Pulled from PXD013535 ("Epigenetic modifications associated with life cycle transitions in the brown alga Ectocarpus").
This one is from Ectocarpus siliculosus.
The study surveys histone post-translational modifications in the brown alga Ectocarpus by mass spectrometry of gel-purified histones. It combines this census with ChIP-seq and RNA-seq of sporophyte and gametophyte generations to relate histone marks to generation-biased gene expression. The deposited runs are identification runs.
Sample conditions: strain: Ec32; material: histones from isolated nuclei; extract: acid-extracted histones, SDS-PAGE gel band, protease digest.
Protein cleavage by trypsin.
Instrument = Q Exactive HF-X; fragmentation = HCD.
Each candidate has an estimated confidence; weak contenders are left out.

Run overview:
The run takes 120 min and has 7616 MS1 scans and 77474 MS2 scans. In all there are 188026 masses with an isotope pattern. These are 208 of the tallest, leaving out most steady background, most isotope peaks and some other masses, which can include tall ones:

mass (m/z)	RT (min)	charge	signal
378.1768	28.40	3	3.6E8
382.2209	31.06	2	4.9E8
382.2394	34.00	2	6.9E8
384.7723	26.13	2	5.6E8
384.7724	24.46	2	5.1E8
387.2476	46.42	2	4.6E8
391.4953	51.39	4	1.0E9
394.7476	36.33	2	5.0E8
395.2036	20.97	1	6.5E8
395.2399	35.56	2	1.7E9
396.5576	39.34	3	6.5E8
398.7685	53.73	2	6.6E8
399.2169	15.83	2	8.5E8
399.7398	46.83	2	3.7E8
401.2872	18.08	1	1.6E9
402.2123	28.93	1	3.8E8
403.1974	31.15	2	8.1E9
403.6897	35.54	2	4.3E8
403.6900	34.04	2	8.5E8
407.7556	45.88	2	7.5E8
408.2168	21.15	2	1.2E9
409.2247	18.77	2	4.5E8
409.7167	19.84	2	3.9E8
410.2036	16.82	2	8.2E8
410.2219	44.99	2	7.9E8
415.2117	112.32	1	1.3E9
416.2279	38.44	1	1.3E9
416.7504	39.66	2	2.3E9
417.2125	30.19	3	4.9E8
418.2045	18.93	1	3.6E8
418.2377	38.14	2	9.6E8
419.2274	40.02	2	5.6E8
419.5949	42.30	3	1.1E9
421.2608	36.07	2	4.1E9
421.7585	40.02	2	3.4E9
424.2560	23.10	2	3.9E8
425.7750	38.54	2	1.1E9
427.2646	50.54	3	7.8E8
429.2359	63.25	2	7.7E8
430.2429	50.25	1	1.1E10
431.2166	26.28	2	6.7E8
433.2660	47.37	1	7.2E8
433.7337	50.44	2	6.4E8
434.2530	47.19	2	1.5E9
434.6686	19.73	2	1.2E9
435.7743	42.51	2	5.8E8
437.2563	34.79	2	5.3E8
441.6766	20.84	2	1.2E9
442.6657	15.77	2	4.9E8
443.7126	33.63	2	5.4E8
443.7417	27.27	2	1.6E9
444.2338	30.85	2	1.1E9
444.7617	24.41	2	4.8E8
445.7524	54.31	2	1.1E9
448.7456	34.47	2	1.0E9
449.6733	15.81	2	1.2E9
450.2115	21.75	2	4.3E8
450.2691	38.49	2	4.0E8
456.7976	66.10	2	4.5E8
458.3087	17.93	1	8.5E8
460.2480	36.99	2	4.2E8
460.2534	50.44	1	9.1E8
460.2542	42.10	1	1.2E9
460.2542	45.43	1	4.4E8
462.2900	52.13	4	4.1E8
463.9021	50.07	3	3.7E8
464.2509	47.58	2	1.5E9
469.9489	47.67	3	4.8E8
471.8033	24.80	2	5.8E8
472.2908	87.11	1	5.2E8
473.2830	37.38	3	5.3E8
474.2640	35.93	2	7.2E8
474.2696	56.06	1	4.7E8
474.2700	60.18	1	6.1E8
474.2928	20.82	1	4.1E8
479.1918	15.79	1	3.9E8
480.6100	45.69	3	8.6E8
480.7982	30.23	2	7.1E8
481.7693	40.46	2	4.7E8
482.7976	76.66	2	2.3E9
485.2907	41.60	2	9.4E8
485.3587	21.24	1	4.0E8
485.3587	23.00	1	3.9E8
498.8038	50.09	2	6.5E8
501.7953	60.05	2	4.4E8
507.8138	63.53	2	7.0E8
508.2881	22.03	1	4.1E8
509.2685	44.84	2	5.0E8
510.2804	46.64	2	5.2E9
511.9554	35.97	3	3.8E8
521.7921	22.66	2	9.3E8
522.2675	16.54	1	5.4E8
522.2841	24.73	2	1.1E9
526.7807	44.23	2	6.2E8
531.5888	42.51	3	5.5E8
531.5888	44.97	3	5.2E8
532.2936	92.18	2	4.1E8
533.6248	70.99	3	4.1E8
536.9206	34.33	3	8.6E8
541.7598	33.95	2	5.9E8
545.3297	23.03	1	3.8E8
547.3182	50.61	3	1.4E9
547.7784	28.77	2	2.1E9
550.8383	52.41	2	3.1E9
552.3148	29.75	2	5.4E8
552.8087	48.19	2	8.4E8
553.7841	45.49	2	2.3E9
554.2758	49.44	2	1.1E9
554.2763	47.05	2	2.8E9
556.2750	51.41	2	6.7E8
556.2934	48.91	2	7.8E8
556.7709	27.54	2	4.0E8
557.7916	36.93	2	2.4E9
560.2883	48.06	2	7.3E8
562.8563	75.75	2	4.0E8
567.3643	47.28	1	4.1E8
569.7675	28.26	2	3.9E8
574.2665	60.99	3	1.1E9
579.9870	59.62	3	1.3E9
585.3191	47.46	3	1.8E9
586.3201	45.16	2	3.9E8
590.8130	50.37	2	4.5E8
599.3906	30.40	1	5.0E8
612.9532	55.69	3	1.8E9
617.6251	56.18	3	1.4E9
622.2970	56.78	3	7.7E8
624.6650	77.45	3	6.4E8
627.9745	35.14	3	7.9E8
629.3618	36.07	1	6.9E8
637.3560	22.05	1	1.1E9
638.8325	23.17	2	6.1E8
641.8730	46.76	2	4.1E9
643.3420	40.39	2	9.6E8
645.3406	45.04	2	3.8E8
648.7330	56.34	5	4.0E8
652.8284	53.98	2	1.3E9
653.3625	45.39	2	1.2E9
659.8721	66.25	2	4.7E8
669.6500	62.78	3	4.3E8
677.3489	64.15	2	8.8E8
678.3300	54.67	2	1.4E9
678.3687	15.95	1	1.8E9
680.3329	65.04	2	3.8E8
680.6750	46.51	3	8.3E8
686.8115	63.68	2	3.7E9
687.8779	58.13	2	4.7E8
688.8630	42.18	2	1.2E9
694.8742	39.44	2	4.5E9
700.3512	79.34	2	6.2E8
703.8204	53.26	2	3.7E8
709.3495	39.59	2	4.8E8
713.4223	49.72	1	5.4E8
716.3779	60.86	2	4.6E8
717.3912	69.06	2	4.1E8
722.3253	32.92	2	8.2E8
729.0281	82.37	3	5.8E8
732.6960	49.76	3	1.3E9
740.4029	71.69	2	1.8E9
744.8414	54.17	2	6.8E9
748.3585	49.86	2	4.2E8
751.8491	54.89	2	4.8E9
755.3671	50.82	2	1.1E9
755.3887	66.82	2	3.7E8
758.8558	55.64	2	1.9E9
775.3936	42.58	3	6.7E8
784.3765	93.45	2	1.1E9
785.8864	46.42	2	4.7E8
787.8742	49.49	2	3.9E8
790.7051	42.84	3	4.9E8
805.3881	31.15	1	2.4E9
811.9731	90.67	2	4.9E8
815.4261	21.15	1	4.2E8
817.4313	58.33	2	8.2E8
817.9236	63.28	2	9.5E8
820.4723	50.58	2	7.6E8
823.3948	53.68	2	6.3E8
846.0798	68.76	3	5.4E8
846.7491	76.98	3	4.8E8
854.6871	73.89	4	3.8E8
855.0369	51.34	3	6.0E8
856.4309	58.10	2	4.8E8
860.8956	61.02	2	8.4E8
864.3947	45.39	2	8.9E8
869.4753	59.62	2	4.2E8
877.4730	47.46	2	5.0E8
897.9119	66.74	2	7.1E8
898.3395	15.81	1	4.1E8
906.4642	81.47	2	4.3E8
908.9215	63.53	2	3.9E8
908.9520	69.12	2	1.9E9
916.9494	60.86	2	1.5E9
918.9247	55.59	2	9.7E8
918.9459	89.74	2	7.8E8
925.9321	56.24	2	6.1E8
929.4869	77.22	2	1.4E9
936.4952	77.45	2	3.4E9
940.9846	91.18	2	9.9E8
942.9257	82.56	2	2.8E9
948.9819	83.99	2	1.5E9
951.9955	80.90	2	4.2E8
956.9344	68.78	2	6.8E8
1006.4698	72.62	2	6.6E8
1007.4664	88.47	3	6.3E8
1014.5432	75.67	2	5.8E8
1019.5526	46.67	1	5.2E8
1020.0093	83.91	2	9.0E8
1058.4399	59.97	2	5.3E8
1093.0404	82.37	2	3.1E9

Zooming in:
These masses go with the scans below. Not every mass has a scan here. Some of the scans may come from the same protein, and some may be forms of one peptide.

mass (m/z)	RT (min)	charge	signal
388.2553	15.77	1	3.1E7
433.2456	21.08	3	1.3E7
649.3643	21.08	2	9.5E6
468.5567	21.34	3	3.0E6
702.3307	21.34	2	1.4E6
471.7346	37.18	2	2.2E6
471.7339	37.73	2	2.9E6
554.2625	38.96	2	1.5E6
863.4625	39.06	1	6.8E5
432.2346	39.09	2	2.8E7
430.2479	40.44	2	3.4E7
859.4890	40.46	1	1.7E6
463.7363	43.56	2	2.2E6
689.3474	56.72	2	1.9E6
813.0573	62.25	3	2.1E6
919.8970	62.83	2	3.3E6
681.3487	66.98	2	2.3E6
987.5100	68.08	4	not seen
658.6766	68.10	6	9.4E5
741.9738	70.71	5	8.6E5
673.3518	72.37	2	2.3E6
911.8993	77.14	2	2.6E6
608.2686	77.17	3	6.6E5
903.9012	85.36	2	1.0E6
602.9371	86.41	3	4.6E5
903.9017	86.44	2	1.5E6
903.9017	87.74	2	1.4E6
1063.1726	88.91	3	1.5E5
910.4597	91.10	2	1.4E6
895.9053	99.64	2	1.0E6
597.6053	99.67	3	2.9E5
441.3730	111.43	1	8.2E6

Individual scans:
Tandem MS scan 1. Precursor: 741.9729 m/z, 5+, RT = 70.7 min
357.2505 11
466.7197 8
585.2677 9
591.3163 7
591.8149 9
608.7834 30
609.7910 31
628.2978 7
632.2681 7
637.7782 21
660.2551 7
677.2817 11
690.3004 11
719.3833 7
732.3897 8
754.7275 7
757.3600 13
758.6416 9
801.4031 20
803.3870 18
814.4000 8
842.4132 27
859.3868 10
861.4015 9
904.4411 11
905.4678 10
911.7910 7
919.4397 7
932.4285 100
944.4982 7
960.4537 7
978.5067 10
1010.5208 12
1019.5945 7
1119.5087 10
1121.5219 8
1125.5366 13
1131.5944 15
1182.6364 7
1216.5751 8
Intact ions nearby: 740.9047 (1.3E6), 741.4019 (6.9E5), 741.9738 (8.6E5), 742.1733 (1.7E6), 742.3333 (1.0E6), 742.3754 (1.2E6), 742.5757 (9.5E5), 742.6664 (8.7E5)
What it could be:
#1 ADYNNVPTVVFSHPPIGTIGLTEEQAIKEHGEDK - tentative, 60%
Annotation:
585.2677,y5+
842.4132,y7+
757.3600,y13++
1131.5944,y21++
754.7275,y21+++
944.4982,y26+++
1010.5208,y28+++
677.2817,b6+
660.2551,b6-NH3+

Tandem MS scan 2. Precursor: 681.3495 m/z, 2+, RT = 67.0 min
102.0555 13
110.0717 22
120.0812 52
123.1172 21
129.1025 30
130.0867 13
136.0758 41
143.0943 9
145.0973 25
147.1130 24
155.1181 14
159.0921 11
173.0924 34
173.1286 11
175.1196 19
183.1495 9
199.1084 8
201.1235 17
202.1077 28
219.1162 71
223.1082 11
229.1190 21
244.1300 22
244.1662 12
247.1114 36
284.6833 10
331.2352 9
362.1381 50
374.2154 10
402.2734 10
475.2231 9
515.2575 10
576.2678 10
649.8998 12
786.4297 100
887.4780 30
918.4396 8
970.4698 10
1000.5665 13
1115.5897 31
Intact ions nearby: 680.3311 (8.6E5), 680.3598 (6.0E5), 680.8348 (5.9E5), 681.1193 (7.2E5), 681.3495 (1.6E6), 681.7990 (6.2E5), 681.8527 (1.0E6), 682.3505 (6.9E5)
What it could be:
#1 M[Oxidation]VDLTPMAIAAGR - confident, 99%
Annotation:
175.1196,y1+
374.2154,y4+
786.4297,y8+
887.4780,y9+
1000.5665,y10+
1115.5897,y11+
247.1114,b2+
362.1381,b3+
475.2231,b4+
576.2678,b5+
970.4698,b9-H2O+
219.1162,a2+
199.1084,int. TP
201.1235,int. DL-CO
229.1190,int. DL

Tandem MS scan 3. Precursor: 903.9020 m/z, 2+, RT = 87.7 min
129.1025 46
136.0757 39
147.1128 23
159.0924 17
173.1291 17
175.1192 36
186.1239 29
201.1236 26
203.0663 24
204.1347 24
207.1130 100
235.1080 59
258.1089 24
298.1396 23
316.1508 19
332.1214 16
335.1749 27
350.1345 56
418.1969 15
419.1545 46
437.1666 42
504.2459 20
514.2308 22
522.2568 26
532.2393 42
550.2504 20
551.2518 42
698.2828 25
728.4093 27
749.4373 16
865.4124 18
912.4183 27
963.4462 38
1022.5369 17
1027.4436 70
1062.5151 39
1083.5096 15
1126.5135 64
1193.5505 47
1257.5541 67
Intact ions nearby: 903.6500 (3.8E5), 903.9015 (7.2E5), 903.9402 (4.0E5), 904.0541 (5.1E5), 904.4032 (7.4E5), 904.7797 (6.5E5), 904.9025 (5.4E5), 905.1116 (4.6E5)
What it could be:
#1 SFDSLMVDTLM[Oxidation]SEMGK - confident, 99%
Annotation:
147.1128,y1+
204.1347,y2+
335.1749,y3+
551.2518,y5+
698.2828,y6+
912.4183,y8+
1027.4436,y9+
514.2308,y9++
1126.5135,y10+
1257.5541,y11+
235.1080,b2+
350.1345,b3+
437.1666,b4+
550.2504,b5+
129.1025,y1-H2O+
186.1239,y2-H2O+
963.4462,y9-CH4SO+
1062.5151,y10-CH4SO+
1193.5505,y11-CH4SO+
332.1214,b3-H2O+
419.1545,b4-H2O+
532.2393,b5-H2O+
207.1130,a2+
522.2568,a5+
173.1291,int. SL-CO
201.1236,int. SL
203.0663,int. DS
298.1396,int. DSL-H2O
316.1508,int. DSL

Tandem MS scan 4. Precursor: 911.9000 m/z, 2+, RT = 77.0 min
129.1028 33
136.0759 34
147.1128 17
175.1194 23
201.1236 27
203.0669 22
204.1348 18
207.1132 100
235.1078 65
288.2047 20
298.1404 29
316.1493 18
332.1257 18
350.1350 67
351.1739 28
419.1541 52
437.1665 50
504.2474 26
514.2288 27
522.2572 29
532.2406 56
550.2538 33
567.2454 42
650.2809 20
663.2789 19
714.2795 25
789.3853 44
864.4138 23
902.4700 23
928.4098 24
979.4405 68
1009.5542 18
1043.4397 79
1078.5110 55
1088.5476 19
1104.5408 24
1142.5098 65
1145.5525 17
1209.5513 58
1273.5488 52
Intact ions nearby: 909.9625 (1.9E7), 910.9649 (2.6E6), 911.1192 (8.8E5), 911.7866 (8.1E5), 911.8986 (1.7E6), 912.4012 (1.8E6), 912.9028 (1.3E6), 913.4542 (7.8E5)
Against scan 3, the neutral mass is about 16.00 Da heavier. Shared peaks include that scan's b2+, b3+, b4+, b5+, y1+ and y2+. Shifted by that mass: scan 3's y3+ to 351.1739, y5+ to 567.2454, y6+ to 714.2795, y8+ to 928.4098, y9+ to 1043.4397.
What it could be:
#1 SFDSLMVDTLM[Oxidation]SEM[Oxidation]GK - confident, 99%
Annotation:
147.1128,y1+
204.1348,y2+
351.1739,y3+
567.2454,y5+
714.2795,y6+
928.4098,y8+
1043.4397,y9+
1142.5098,y10+
1273.5488,y11+
235.1078,b2+
350.1350,b3+
437.1665,b4+
550.2538,b5+
129.1028,y1-H2O+
650.2809,y6-CH4SO+
864.4138,y8-CH4SO+
979.4405,y9-CH4SO+
1078.5110,y10-CH4SO+
1209.5513,y11-CH4SO+
332.1257,b3-H2O+
419.1541,b4-H2O+
532.2406,b5-H2O+
663.2789,b6-H2O+
207.1132,a2+
522.2572,a5+
201.1236,int. SL
203.0669,int. DS
298.1404,int. DSL-H2O
316.1493,int. DSL

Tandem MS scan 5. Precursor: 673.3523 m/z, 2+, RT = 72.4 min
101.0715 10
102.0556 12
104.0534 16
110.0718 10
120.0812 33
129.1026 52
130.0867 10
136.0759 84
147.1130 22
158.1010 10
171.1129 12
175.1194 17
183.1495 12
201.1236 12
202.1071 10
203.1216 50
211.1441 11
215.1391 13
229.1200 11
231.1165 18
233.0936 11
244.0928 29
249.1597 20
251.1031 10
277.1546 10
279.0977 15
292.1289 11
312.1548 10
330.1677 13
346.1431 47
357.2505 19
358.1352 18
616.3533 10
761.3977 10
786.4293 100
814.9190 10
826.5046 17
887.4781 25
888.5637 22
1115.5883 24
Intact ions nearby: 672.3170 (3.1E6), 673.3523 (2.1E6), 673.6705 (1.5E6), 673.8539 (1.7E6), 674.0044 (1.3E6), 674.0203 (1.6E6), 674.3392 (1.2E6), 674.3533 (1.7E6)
Compared with scan 2, this peptide measures about 15.99 Da lighter. Recurring here: scan 2's y1+, y8+, y9+ and y11+. Shifted by that mass: that scan's b2+ to 231.1165, b3+ to 346.1431.
What it could be:
#1 MVDLTPMAIAAGR - fairly confident, 90%
Annotation:
175.1194,y1+
786.4293,y8+
887.4781,y9+
1115.5883,y11+
231.1165,b2+
346.1431,b3+
203.1216,a2+
312.1548,int. DLT-H2O
330.1677,int. DLT
104.0534,Imm-M

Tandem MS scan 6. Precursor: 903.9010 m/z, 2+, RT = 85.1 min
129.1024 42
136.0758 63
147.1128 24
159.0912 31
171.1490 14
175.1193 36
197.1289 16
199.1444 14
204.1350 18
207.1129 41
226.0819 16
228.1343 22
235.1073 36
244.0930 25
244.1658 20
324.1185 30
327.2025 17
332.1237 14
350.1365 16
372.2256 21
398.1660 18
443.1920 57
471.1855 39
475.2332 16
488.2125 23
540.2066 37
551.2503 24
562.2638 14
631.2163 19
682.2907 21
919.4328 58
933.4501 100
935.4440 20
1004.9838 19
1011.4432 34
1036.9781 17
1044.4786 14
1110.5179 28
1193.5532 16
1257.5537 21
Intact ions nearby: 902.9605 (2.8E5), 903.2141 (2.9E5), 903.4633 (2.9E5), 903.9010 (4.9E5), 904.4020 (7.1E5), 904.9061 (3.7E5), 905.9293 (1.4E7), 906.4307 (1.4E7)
Same precursor as scan 3, but 3 min earlier. A modification may sit on another residue here, which would move the fragments between the two sites. Shared peaks include that scan's b2+, b3+, y1+, y2+, y5+ and y11+.
What it could be:
#1 SFDSLM[Oxidation]VDTLMSEMGK - confident, 99%
Annotation:
147.1128,y1+
204.1350,y2+
551.2503,y5+
682.2907,y6+
1011.4432,y9+
1110.5179,y10+
1257.5537,y11+
235.1073,b2+
350.1365,b3+
129.1024,y1-H2O+
1193.5532,y11-CH4SO+
332.1237,b3-H2O+
207.1129,a2+

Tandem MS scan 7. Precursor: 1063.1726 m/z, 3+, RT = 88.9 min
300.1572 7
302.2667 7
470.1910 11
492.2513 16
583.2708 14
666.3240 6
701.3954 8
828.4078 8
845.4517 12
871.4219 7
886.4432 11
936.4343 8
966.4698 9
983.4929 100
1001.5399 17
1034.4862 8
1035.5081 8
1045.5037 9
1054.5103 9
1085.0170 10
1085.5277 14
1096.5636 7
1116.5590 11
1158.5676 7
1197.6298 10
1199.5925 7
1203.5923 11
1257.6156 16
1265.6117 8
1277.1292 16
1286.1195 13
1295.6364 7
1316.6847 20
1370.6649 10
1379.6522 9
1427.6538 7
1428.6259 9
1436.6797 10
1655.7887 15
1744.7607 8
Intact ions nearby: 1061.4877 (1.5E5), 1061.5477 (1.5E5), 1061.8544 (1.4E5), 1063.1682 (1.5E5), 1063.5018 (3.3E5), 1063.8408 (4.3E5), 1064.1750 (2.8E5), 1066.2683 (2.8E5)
What it could be:
#1 ADFDSC[Propionamide]VAIHPTASEEFVTLPPWGLDNGK - doubtful, 30%
Annotation:
886.4432,y8+
983.4929,y9+
492.2513,y9++
1096.5636,y10+
1197.6298,y11+
1744.7607,b16+
966.4698,y9-NH3+
666.3240,int. PPWGLD

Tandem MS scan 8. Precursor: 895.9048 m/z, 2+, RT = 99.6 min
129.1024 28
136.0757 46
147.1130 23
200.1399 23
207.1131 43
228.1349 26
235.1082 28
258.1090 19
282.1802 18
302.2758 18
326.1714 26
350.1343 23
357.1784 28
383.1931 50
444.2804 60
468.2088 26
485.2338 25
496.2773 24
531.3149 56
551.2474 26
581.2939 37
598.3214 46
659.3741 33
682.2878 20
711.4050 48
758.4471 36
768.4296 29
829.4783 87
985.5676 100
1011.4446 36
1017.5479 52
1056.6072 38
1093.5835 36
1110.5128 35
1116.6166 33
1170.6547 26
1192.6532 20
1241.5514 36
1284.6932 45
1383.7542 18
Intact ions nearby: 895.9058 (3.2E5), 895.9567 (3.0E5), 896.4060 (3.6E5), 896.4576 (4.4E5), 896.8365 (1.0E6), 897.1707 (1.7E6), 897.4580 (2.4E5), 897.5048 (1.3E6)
Relative to scan 6, the neutral mass is about 15.99 Da lighter. Recurring here: scan 6's b2+, b3+, y1+, y5+, y6+, y9+ and y10+. Moved by the same mass: that scan's y11+ to 1241.5514.
What it could be:
#1 SFDSLMVDTLMSEMGK - confident, 99%
Annotation:
147.1130,y1+
551.2474,y5+
682.2878,y6+
1011.4446,y9+
1110.5128,y10+
1241.5514,y11+
235.1082,b2+
350.1343,b3+
129.1024,y1-H2O+
207.1131,a2+
Likely co-fragmented peptide: QVEQILGPIDVLVNNAGVAVQSPSLK [z=3] - b2+ 228.1349, b3+ 357.1784, y4+ 444.2804, b4+ 485.2338, y5+ 531.3149, b5+ 598.3214, y6+ 659.3741, b6+ 711.4050, y8+ 829.4783, y10+ 985.5676, y11+ 1056.6072, b10+ 1093.5835, b11+ 1192.6532, y13+ 1284.6932, y14+ 1383.7542

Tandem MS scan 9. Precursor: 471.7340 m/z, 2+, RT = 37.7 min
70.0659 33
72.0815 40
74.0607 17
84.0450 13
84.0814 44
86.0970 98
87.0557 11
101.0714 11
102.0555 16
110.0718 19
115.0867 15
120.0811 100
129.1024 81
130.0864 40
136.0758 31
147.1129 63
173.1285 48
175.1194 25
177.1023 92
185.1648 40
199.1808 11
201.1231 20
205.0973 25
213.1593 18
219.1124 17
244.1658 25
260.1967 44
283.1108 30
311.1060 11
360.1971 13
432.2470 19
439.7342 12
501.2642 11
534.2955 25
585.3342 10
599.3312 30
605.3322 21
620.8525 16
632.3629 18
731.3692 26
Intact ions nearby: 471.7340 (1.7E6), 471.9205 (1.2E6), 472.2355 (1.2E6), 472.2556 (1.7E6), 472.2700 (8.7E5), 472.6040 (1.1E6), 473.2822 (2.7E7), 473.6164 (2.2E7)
What it could be:
#1 M[Oxidation]YTVGDIK - confident, 99%
Annotation:
147.1129,y1+
260.1967,y2+
432.2470,y4+
632.3629,y6+
311.1060,b2+
129.1024,y1-H2O+
130.0864,y1-NH3+
283.1108,a2+
439.7342,precursor-CH4SO++
72.0815,Imm-V
74.0607,Imm-T
84.0814,Imm-K-NH3
86.0970,Imm-L/I
136.0758,Imm-Y

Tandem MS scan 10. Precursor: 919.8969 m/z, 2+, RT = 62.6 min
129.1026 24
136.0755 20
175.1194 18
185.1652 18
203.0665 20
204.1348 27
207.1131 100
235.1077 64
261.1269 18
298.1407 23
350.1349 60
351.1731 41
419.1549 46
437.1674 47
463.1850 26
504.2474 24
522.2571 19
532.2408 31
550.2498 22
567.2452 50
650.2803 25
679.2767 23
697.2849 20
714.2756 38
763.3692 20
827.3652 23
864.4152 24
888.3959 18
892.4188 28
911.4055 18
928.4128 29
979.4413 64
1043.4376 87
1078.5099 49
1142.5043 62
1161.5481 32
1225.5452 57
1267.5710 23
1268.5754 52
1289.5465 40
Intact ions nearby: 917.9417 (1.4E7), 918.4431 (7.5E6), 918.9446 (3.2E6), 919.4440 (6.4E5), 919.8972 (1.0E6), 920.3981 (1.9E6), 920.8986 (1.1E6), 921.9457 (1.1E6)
Against scan 4, the neutral mass is about 15.99 Da heavier. Shared peaks include that scan's b3+, b4+, b5+, y2+, y6+, y8+, y9+ and y10+. Shifted by that mass: that scan's y11+ to 1289.5465.
What it could be:
#1 SFDSLM[Oxidation]VDTLMSEM[Dioxidation]GK - tentative, 55%
#2 SFDSLM[Oxidation]VDTLM[Dioxidation]SEMGK - doubtful, 30%
Same sequence; the site is what is uncertain.
Annotation, taking the likeliest candidate:
204.1348,y2+
714.2756,y6+
827.3652,y7+
928.4128,y8+
1043.4376,y9+
1142.5043,y10+
1289.5465,y11+
235.1077,b2+
350.1349,b3+
437.1674,b4+
550.2498,b5+
697.2849,b6+
129.1026,y1-H2O+
1225.5452,y11-CH4SO+
419.1549,b4-H2O+
532.2408,b5-H2O+
679.2767,b6-H2O+
207.1131,a2+
522.2571,a5+
203.0665,int. DS
261.1269,int. LM[Oxidation]
463.1850,int. DSLM[Oxidation]

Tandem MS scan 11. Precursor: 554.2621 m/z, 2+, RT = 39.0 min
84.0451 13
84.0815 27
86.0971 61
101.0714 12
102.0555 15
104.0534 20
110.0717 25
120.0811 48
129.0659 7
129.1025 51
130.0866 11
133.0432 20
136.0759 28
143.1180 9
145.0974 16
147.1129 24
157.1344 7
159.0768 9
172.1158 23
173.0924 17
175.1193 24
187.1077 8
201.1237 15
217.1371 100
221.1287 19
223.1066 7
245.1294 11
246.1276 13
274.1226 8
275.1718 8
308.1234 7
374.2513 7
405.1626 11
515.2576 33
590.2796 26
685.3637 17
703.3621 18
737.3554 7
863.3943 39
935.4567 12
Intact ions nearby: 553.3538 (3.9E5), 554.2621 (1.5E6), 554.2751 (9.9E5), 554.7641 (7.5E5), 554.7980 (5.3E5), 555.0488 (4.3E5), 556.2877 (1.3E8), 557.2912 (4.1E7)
What it could be:
#1 MIC[Carbamidomethyl]LGEEQK - confident, 99%
Annotation:
147.1129,y1+
275.1718,y2+
590.2796,y5+
703.3621,y6+
863.3943,y7+
245.1294,b2+
405.1626,b3+
129.1025,y1-H2O+
130.0866,y1-NH3+
217.1371,a2+
246.1276,int. IC[Carbamidomethyl]-CO
274.1226,int. IC[Carbamidomethyl]
84.0451,Imm-E-H2O
84.0815,Imm-K-NH3
86.0971,Imm-L/I
101.0714,Imm-Q
102.0555,Imm-E
104.0534,Imm-M
133.0432,Imm-C(cam)

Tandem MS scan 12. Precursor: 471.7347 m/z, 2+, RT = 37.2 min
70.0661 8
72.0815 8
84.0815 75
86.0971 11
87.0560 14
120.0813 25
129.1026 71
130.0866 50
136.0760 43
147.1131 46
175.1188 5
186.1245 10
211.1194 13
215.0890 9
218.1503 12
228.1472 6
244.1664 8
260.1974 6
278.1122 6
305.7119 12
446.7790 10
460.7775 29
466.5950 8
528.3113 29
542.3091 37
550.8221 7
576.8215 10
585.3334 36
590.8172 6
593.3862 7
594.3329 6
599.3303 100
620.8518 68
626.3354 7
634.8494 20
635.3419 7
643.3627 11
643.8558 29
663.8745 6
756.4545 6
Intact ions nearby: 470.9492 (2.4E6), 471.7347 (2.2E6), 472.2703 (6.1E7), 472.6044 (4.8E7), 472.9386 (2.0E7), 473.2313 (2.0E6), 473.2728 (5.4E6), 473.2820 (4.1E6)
What it could be:
#1 M[Oxidation]YTVGDIK - fairly confident, 90%
Annotation:
147.1131,y1+
260.1974,y2+
129.1026,y1-H2O+
130.0866,y1-NH3+
72.0815,Imm-V
84.0815,Imm-K-NH3
86.0971,Imm-L/I
136.0760,Imm-Y

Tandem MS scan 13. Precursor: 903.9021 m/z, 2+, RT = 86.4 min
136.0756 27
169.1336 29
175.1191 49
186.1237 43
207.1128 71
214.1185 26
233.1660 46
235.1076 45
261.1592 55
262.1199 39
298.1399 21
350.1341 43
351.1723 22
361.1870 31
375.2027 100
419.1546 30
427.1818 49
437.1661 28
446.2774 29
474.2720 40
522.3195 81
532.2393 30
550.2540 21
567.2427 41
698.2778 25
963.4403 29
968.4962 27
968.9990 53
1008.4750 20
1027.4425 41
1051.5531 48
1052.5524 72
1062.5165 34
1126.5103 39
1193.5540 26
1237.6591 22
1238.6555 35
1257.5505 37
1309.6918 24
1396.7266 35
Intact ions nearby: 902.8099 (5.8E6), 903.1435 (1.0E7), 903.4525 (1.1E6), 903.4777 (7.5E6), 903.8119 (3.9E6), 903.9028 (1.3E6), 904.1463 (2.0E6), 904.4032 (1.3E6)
The same precursor as scan 3. A modification may sit on another residue here, which would move the fragments between the two sites. Recurring here: scan 3's b2+, b3+, b4+, b5+, y6+, y9+, y10+ and y11+.
What it could be:
#1 SFDSLMVDTLMSEM[Oxidation]GK - confident, 99%
Annotation:
351.1723,y3+
567.2427,y5+
698.2778,y6+
1027.4425,y9+
1126.5103,y10+
1257.5505,y11+
235.1076,b2+
350.1341,b3+
437.1661,b4+
550.2540,b5+
186.1237,y2-H2O+
963.4403,y9-CH4SO+
1062.5165,y10-CH4SO+
1193.5540,y11-CH4SO+
419.1546,b4-H2O+
532.2393,b5-H2O+
207.1128,a2+

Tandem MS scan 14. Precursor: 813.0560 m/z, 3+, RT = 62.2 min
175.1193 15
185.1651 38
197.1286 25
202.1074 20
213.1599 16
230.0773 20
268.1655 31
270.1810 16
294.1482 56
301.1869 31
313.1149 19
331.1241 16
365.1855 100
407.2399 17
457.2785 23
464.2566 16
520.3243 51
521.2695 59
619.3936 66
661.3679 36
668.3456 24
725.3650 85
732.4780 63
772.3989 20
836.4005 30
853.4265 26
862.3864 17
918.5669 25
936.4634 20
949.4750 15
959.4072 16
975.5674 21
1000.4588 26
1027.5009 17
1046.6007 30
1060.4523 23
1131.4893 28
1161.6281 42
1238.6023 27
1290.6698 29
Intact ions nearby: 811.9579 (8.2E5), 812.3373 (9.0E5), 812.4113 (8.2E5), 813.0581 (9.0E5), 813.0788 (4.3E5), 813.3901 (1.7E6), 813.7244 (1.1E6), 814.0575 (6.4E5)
What it could be:
#1 VIGLHVIGEGADEMM[Dioxidation]QGFGVAM[Oxidation]K - tentative, 50%
#2 VIGLHVIGEGADEM[Dioxidation]MQGFGVAM[Oxidation]K - tentative, 40%
Same sequence; the site is what is uncertain.
Annotation, taking the likeliest candidate:
294.1482,y2+
365.1855,y3+
464.2566,y4+
668.3456,y6+
725.3650,y7+
853.4265,y8+
213.1599,b2+
270.1810,b3+
520.3243,b5+
619.3936,b6+
732.4780,b7+
975.5674,b10+
1046.6007,b11+
1161.6281,b12+
1290.6698,b13+
301.1869,y3-CH4SO+
457.2785,y5-CH4SO+
661.3679,y7-CH4SO+
836.4005,y8-NH3+
185.1651,a2+
407.2399,int. GLHV

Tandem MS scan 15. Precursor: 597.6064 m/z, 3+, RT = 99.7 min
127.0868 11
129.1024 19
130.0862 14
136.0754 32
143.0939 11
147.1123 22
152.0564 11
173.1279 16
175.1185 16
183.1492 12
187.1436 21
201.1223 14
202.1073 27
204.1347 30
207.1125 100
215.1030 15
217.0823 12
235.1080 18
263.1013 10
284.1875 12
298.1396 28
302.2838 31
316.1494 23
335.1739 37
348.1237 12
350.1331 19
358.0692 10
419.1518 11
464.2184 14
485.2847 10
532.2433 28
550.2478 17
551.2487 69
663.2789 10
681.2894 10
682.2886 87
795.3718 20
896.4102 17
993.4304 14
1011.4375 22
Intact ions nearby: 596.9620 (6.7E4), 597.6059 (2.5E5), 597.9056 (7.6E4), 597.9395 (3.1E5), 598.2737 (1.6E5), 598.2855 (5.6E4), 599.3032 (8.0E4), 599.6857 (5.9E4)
The same neutral mass as scan 8, at another charge and at about the same time. Recurring here: scan 8's b2+, b3+, y1+, y5+, y6+ and y9+.
What it could be:
#1 SFDSLMVDTLMSEMGK - confident, 99%
Annotation:
147.1123,y1+
204.1347,y2+
335.1739,y3+
464.2184,y4+
551.2487,y5+
682.2886,y6+
795.3718,y7+
896.4102,y8+
1011.4375,y9+
235.1080,b2+
350.1331,b3+
550.2478,b5+
681.2894,b6+
129.1024,y1-H2O+
130.0862,y1-NH3+
993.4304,y9-H2O+
419.1518,b4-H2O+
532.2433,b5-H2O+
663.2789,b6-H2O+
207.1125,a2+
173.1279,int. SL-CO
201.1223,int. SL
215.1030,int. VD
217.0823,int. DT
263.1013,int. FD
298.1396,int. DSL-H2O
316.1494,int. DSL
348.1237,int. MSE

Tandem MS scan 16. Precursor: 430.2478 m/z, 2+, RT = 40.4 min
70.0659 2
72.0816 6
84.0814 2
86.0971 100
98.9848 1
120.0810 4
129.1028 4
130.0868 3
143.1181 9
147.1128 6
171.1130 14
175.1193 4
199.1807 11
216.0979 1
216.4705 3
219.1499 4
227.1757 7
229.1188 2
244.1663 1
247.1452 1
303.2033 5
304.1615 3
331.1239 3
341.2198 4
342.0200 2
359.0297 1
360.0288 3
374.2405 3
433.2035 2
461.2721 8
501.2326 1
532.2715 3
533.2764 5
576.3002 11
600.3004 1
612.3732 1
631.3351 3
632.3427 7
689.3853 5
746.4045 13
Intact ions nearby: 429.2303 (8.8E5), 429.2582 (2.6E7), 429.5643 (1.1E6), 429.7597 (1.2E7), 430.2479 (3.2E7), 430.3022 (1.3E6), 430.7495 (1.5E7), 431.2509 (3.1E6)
What it could be:
#1 LGLDSAGVK - confident, 99%
Annotation:
147.1128,y1+
303.2033,y3+
374.2405,y4+
461.2721,y5+
576.3002,y6+
689.3853,y7+
746.4045,y8+
171.1130,b2+
129.1028,y1-H2O+
130.0868,y1-NH3+
143.1181,a2+
216.0979,int. SAG
229.1188,int. LD
331.1239,int. DSAG
72.0816,Imm-V
84.0814,Imm-K-NH3
86.0971,Imm-L/I

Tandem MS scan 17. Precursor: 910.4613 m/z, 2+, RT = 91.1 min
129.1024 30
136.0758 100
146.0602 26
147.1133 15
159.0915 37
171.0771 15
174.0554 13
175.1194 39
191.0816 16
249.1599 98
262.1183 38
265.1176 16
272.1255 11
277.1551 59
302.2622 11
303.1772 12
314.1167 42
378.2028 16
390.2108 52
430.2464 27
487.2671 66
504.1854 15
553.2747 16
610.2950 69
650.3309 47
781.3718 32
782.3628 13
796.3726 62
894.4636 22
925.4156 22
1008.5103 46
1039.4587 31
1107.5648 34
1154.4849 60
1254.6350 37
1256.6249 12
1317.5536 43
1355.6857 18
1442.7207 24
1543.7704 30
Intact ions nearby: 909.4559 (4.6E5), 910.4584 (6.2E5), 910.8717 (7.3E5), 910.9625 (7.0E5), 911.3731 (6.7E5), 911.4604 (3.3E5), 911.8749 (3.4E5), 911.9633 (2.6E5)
What it could be:
#1 IYTSTFVNLMYGPWK - confident, 99%
Annotation:
147.1133,y1+
430.2464,y3+
487.2671,y4+
650.3309,y5+
781.3718,y6+
894.4636,y7+
1107.5648,y9+
1254.6350,y10+
1355.6857,y11+
1442.7207,y12+
1543.7704,y13+
277.1551,b2+
378.2028,b3+
129.1024,y1-H2O+
249.1599,a2+
265.1176,int. YT
136.0758,Imm-Y
159.0915,Imm-W

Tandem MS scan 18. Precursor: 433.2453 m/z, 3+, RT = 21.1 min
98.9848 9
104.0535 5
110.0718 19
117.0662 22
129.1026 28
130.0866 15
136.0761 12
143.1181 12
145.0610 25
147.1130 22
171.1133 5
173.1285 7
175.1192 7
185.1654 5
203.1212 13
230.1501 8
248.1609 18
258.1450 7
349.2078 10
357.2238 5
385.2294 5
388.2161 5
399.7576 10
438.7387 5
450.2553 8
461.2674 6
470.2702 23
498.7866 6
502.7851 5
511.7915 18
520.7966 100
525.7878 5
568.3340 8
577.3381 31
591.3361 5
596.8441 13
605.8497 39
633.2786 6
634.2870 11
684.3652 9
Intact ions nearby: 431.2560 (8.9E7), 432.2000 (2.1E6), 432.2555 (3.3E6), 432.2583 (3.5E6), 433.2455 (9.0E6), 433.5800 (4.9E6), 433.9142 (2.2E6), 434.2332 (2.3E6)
What it could be:
#1 SGLTVRPHTTTK - confident, 99%
Annotation:
147.1130,y1+
248.1609,y2+
349.2078,y3+
450.2553,y4+
684.3652,y6+
470.2702,y8++
520.7966,y9++
577.3381,y10++
385.2294,y10+++
605.8497,y11++
145.0610,b2+
258.1450,b3+
525.7878,b10++
129.1026,y1-H2O+
130.0866,y1-NH3+
461.2674,y8-H2O++
511.7915,y9-H2O++
568.3340,y10-H2O++
596.8441,y11-H2O++
117.0662,a2+
230.1501,a3+
143.1181,int. GL-CO
171.1133,int. GL
357.2238,int. TVR
110.0718,Imm-H

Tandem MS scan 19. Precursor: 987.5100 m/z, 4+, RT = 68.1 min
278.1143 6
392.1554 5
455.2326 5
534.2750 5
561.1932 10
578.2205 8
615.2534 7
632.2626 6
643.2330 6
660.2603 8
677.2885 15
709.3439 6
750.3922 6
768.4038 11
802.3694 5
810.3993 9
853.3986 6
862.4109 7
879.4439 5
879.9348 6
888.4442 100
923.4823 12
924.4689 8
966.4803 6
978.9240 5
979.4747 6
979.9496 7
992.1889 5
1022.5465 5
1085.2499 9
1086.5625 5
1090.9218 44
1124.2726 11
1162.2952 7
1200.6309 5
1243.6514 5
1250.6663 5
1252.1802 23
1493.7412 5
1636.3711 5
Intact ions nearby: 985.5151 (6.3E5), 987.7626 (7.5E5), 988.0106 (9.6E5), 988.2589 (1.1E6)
What it could be:
#1 ADYNNVPTVVFSHPPIGTIGLTEEQAIKEHGEDKIK - tentative, 60%
Annotation:
1252.1802,y23++
1090.9218,y30+++
578.2205,b5+
677.2885,b6+
1250.6663,y11-NH3+
1243.6514,y23-NH3++
561.1932,b5-NH3+
660.2603,b6-NH3+
392.1554,int. YNN

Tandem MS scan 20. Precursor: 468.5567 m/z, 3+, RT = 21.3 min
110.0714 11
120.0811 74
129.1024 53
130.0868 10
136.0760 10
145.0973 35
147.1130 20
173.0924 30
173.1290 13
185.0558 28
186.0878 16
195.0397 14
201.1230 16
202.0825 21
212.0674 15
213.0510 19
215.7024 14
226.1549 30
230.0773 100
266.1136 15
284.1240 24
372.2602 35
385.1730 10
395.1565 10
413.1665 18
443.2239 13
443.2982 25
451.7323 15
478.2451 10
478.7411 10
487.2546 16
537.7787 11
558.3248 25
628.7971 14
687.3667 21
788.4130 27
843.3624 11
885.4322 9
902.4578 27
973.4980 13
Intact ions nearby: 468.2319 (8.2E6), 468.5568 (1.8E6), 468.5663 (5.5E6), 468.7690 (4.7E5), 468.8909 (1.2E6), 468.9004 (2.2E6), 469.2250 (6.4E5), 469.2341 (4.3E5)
What it could be:
#1 FGDLKGEDSHGNK - fairly confident, 90%
Annotation:
147.1130,y1+
843.3624,y8+
628.7971,y12++
129.1024,y1-H2O+
130.0868,y1-NH3+
110.0714,Imm-H
120.0811,Imm-F

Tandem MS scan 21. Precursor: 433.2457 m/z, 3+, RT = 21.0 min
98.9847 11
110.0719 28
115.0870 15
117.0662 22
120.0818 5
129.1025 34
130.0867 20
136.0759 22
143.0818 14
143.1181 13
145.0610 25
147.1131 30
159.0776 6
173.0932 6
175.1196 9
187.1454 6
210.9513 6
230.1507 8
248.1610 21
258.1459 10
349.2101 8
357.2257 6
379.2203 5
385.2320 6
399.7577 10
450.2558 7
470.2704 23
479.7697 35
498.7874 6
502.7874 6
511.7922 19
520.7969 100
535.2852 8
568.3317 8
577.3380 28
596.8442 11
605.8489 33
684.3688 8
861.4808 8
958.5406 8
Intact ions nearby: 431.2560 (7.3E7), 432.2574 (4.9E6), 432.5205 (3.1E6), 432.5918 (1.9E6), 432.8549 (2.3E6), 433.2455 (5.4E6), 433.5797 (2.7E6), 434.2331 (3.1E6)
The same precursor as scan 18 and at about the same time. The peaks in common include that scan's y2+, y3+, y4+, y6+, y8++, y9++, y10++ and y11++.
What it could be:
#1 SGLTVRPHTTTK - confident, 99%
Annotation:
147.1131,y1+
248.1610,y2+
349.2101,y3+
450.2558,y4+
684.3688,y6+
470.2704,y8++
520.7969,y9++
577.3380,y10++
605.8489,y11++
145.0610,b2+
258.1459,b3+
129.1025,y1-H2O+
130.0867,y1-NH3+
511.7922,y9-H2O++
568.3317,y10-H2O++
596.8442,y11-H2O++
117.0662,a2+
230.1507,a3+
357.2257,int. TVR
110.0719,Imm-H

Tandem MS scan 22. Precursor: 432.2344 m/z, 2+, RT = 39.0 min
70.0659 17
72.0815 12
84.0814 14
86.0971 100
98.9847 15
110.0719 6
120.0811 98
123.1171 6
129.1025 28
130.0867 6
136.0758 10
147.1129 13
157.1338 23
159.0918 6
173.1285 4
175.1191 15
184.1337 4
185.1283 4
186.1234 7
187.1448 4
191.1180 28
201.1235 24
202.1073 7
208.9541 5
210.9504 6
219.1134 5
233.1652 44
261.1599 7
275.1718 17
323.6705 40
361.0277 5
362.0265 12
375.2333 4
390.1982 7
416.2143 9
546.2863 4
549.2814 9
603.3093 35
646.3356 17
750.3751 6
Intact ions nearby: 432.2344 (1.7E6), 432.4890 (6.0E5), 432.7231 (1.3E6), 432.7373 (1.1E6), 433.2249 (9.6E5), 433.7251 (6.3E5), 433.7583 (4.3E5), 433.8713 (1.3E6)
What it could be:
#1 LFGGVDGAK - confident, 99%
Annotation:
147.1129,y1+
275.1718,y3+
390.1982,y4+
546.2863,y6+
603.3093,y7+
750.3751,y8+
261.1599,b2+
129.1025,y1-H2O+
130.0867,y1-NH3+
201.1235,y2-NH3+
233.1652,a2+
72.0815,Imm-V
84.0814,Imm-K-NH3
86.0971,Imm-L/I
120.0811,Imm-F

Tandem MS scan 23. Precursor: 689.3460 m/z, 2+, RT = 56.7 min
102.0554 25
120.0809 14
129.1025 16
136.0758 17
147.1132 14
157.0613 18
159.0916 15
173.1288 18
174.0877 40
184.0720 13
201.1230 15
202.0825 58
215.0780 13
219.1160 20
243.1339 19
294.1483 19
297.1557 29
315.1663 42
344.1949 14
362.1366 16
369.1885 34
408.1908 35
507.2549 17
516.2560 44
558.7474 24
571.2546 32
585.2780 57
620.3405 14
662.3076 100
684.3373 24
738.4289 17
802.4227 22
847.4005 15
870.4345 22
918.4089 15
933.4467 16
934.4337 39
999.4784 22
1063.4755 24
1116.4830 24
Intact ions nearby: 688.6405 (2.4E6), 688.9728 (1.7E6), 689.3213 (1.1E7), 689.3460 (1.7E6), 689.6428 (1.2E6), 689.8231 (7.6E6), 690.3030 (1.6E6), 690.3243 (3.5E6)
What it could be:
#1 M[Oxidation]VDLTPM[Oxidation]AIAAGR - tentative, 60%
Annotation:
802.4227,y8+
362.1366,b3+
738.4289,y8-CH4SO+
219.1160,a2+
Likely co-fragmented peptide: NSLESYLYNM[Oxidation]K [z=2] - y1+ 147.1132, b2+ 202.0825, y2+ 294.1483, b3+ 315.1663, y3+ 408.1908, y4+ 571.2546, y5+ 684.3373, y6+ 847.4005, y7+ 934.4337, y8+ 1063.4755

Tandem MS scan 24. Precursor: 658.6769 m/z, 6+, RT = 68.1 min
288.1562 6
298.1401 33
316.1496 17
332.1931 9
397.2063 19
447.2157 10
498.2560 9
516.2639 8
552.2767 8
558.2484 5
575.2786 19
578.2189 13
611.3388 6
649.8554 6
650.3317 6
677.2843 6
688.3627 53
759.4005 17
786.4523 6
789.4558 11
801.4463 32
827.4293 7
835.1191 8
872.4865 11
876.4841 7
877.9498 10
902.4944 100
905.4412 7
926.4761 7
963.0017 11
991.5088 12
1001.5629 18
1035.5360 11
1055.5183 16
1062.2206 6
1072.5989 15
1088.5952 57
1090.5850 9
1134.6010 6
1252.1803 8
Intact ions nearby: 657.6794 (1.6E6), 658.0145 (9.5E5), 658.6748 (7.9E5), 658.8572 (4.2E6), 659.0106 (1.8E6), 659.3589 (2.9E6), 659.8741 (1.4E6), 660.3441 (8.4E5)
What it could be:
#1 ADYNNVPTVVFSHPPIGTIGLTEEQAIKEHGEDKIK - tentative, 60%
Annotation:
827.4293,y14++
877.9498,y15++
963.0017,y17++
1252.1803,y23++
835.1191,y23+++
578.2189,b5+
677.2843,b6+
1055.5183,b10-H2O+
Likely co-fragmented peptide: DISVTLLQDGAGK [z=2] - b3+ 316.1496, y4+ 332.1931, b5+ 516.2639, y6+ 575.2786, y7+ 688.3627, y8+ 801.4463, y9+ 902.4944, y10+ 1001.5629, y11+ 1088.5952

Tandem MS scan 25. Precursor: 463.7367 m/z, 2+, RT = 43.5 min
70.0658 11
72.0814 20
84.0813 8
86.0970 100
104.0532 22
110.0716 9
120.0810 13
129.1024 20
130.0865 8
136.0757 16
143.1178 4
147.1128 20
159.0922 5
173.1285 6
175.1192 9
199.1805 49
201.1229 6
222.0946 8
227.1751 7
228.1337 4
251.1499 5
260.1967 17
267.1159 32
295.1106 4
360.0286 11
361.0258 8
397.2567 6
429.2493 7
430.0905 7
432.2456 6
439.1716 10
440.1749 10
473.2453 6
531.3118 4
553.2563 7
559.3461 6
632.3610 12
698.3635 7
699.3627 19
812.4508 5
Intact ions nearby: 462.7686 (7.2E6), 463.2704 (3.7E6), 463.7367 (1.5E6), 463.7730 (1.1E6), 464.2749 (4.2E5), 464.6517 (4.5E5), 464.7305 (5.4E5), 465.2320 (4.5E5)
Compared with scan 9, the neutral mass is about 15.99 Da lighter. Recurring here: that scan's y1+, y2+, y4+ and y6+. Moved by the same mass: that scan's b2+ to 295.1106.
What it could be:
#1 MYTVGDIK - confident, 99%
Annotation:
147.1128,y1+
260.1967,y2+
432.2456,y4+
531.3118,y5+
632.3610,y6+
295.1106,b2+
129.1024,y1-H2O+
130.0865,y1-NH3+
267.1159,a2+
173.1285,int. TV-CO
201.1229,int. TV
72.0814,Imm-V
84.0813,Imm-K-NH3
86.0970,Imm-L/I
104.0532,Imm-M
136.0757,Imm-Y

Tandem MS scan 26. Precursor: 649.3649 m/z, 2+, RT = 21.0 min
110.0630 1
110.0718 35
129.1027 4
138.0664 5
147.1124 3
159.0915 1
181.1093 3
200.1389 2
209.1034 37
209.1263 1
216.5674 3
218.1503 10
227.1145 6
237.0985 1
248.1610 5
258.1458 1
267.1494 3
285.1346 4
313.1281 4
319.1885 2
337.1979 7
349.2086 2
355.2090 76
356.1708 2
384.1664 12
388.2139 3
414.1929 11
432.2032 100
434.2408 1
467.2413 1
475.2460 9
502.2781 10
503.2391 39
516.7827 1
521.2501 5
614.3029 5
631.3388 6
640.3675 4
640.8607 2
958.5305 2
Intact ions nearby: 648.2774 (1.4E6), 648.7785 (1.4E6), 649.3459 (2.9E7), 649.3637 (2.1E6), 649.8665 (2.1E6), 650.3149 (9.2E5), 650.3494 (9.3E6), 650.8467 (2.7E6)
The same neutral mass as scan 21, in a different charge state and at about the same time. Recurring here: scan 21's b3+, y1+, y2+ and y3+.
What it could be:
#1 SGLTVRPHTTTK - fairly confident, 90%
Annotation:
147.1124,y1+
248.1610,y2+
349.2086,y3+
258.1458,b3+
129.1027,y1-H2O+
516.7827,b10-H2O++
640.3675,precursor-H2O++
640.8607,precursor-NH3++
110.0718,Imm-H

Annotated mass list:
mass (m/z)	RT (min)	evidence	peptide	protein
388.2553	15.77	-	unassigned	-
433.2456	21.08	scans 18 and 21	SGLTVRPHTTTK	GSR
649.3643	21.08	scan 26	SGLTVRPHTTTK	GSR
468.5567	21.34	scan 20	FGDLKGEDSHGNK	NDA
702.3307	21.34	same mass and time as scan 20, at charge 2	FGDLKGEDSHGNK	NDA
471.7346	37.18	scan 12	M[Oxidation]YTVGDIK	NDA
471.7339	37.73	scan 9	M[Oxidation]YTVGDIK	NDA
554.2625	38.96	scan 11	MIC[Carbamidomethyl]LGEEQK	GSR
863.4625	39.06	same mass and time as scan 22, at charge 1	LFGGVDGAK	GSR
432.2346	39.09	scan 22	LFGGVDGAK	GSR
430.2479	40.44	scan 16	LGLDSAGVK	GSR
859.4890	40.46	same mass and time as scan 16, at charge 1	LGLDSAGVK	GSR
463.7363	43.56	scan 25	MYTVGDIK	NDA
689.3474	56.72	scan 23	M[Oxidation]VDLTPM[Oxidation]AIAAGR (uncertain)	GSR, if the peptide is right
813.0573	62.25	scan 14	VIGLHVIGEGADEMM[Dioxidation]QGFGVAM[Oxidation]K (site uncertain)	GSR
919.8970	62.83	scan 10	SFDSLM[Oxidation]VDTLMSEM[Dioxidation]GK (site uncertain)	GSR
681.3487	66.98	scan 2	M[Oxidation]VDLTPMAIAAGR	GSR
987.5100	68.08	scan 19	ADYNNVPTVVFSHPPIGTIGLTEEQAIKEHGEDKIK (uncertain)	GSR, if the peptide is right
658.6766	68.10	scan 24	ADYNNVPTVVFSHPPIGTIGLTEEQAIKEHGEDKIK (uncertain)	GSR, if the peptide is right
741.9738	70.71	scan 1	ADYNNVPTVVFSHPPIGTIGLTEEQAIKEHGEDK (uncertain)	GSR, if the peptide is right
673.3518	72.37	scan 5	MVDLTPMAIAAGR	GSR
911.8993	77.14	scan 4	SFDSLMVDTLM[Oxidation]SEM[Oxidation]GK	GSR
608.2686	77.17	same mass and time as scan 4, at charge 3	SFDSLMVDTLM[Oxidation]SEM[Oxidation]GK	GSR
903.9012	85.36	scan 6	SFDSLM[Oxidation]VDTLMSEMGK	GSR
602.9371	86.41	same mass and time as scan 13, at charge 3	SFDSLMVDTLMSEM[Oxidation]GK	GSR
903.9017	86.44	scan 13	SFDSLMVDTLMSEM[Oxidation]GK	GSR
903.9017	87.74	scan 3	SFDSLMVDTLM[Oxidation]SEMGK	GSR
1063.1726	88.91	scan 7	ADFDSC[Propionamide]VAIHPTASEEFVTLPPWGLDNGK (only a guess)	GSR, if the peptide is right
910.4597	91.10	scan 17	IYTSTFVNLMYGPWK	GSR
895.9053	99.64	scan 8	SFDSLMVDTLMSEMGK	GSR
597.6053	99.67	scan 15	SFDSLMVDTLMSEMGK	GSR
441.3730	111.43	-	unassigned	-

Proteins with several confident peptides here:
- Scans 2, 3, 4, 5, 6, 8, 10, 11, 13, 14, 15, 16, 17, 18, 21, 22 and 26: 8 peptides of glutathione-disulfide reductase (GSR, D7G8E2). These scans cover residues 61-88, 127-135, 164-176, 182-190, 227-241 and 254-285 of its 323 residues. Scans 1, 7, 19, 23 and 24 may belong here too.
- Scans 9, 12, 20 and 25: 2 peptides of NADH dehydrogenase [ubiquinone] 1 alpha subcomplex subunit 12 (NDA, D7FKD0). These scans cover residues 25-45 of its 195 residues.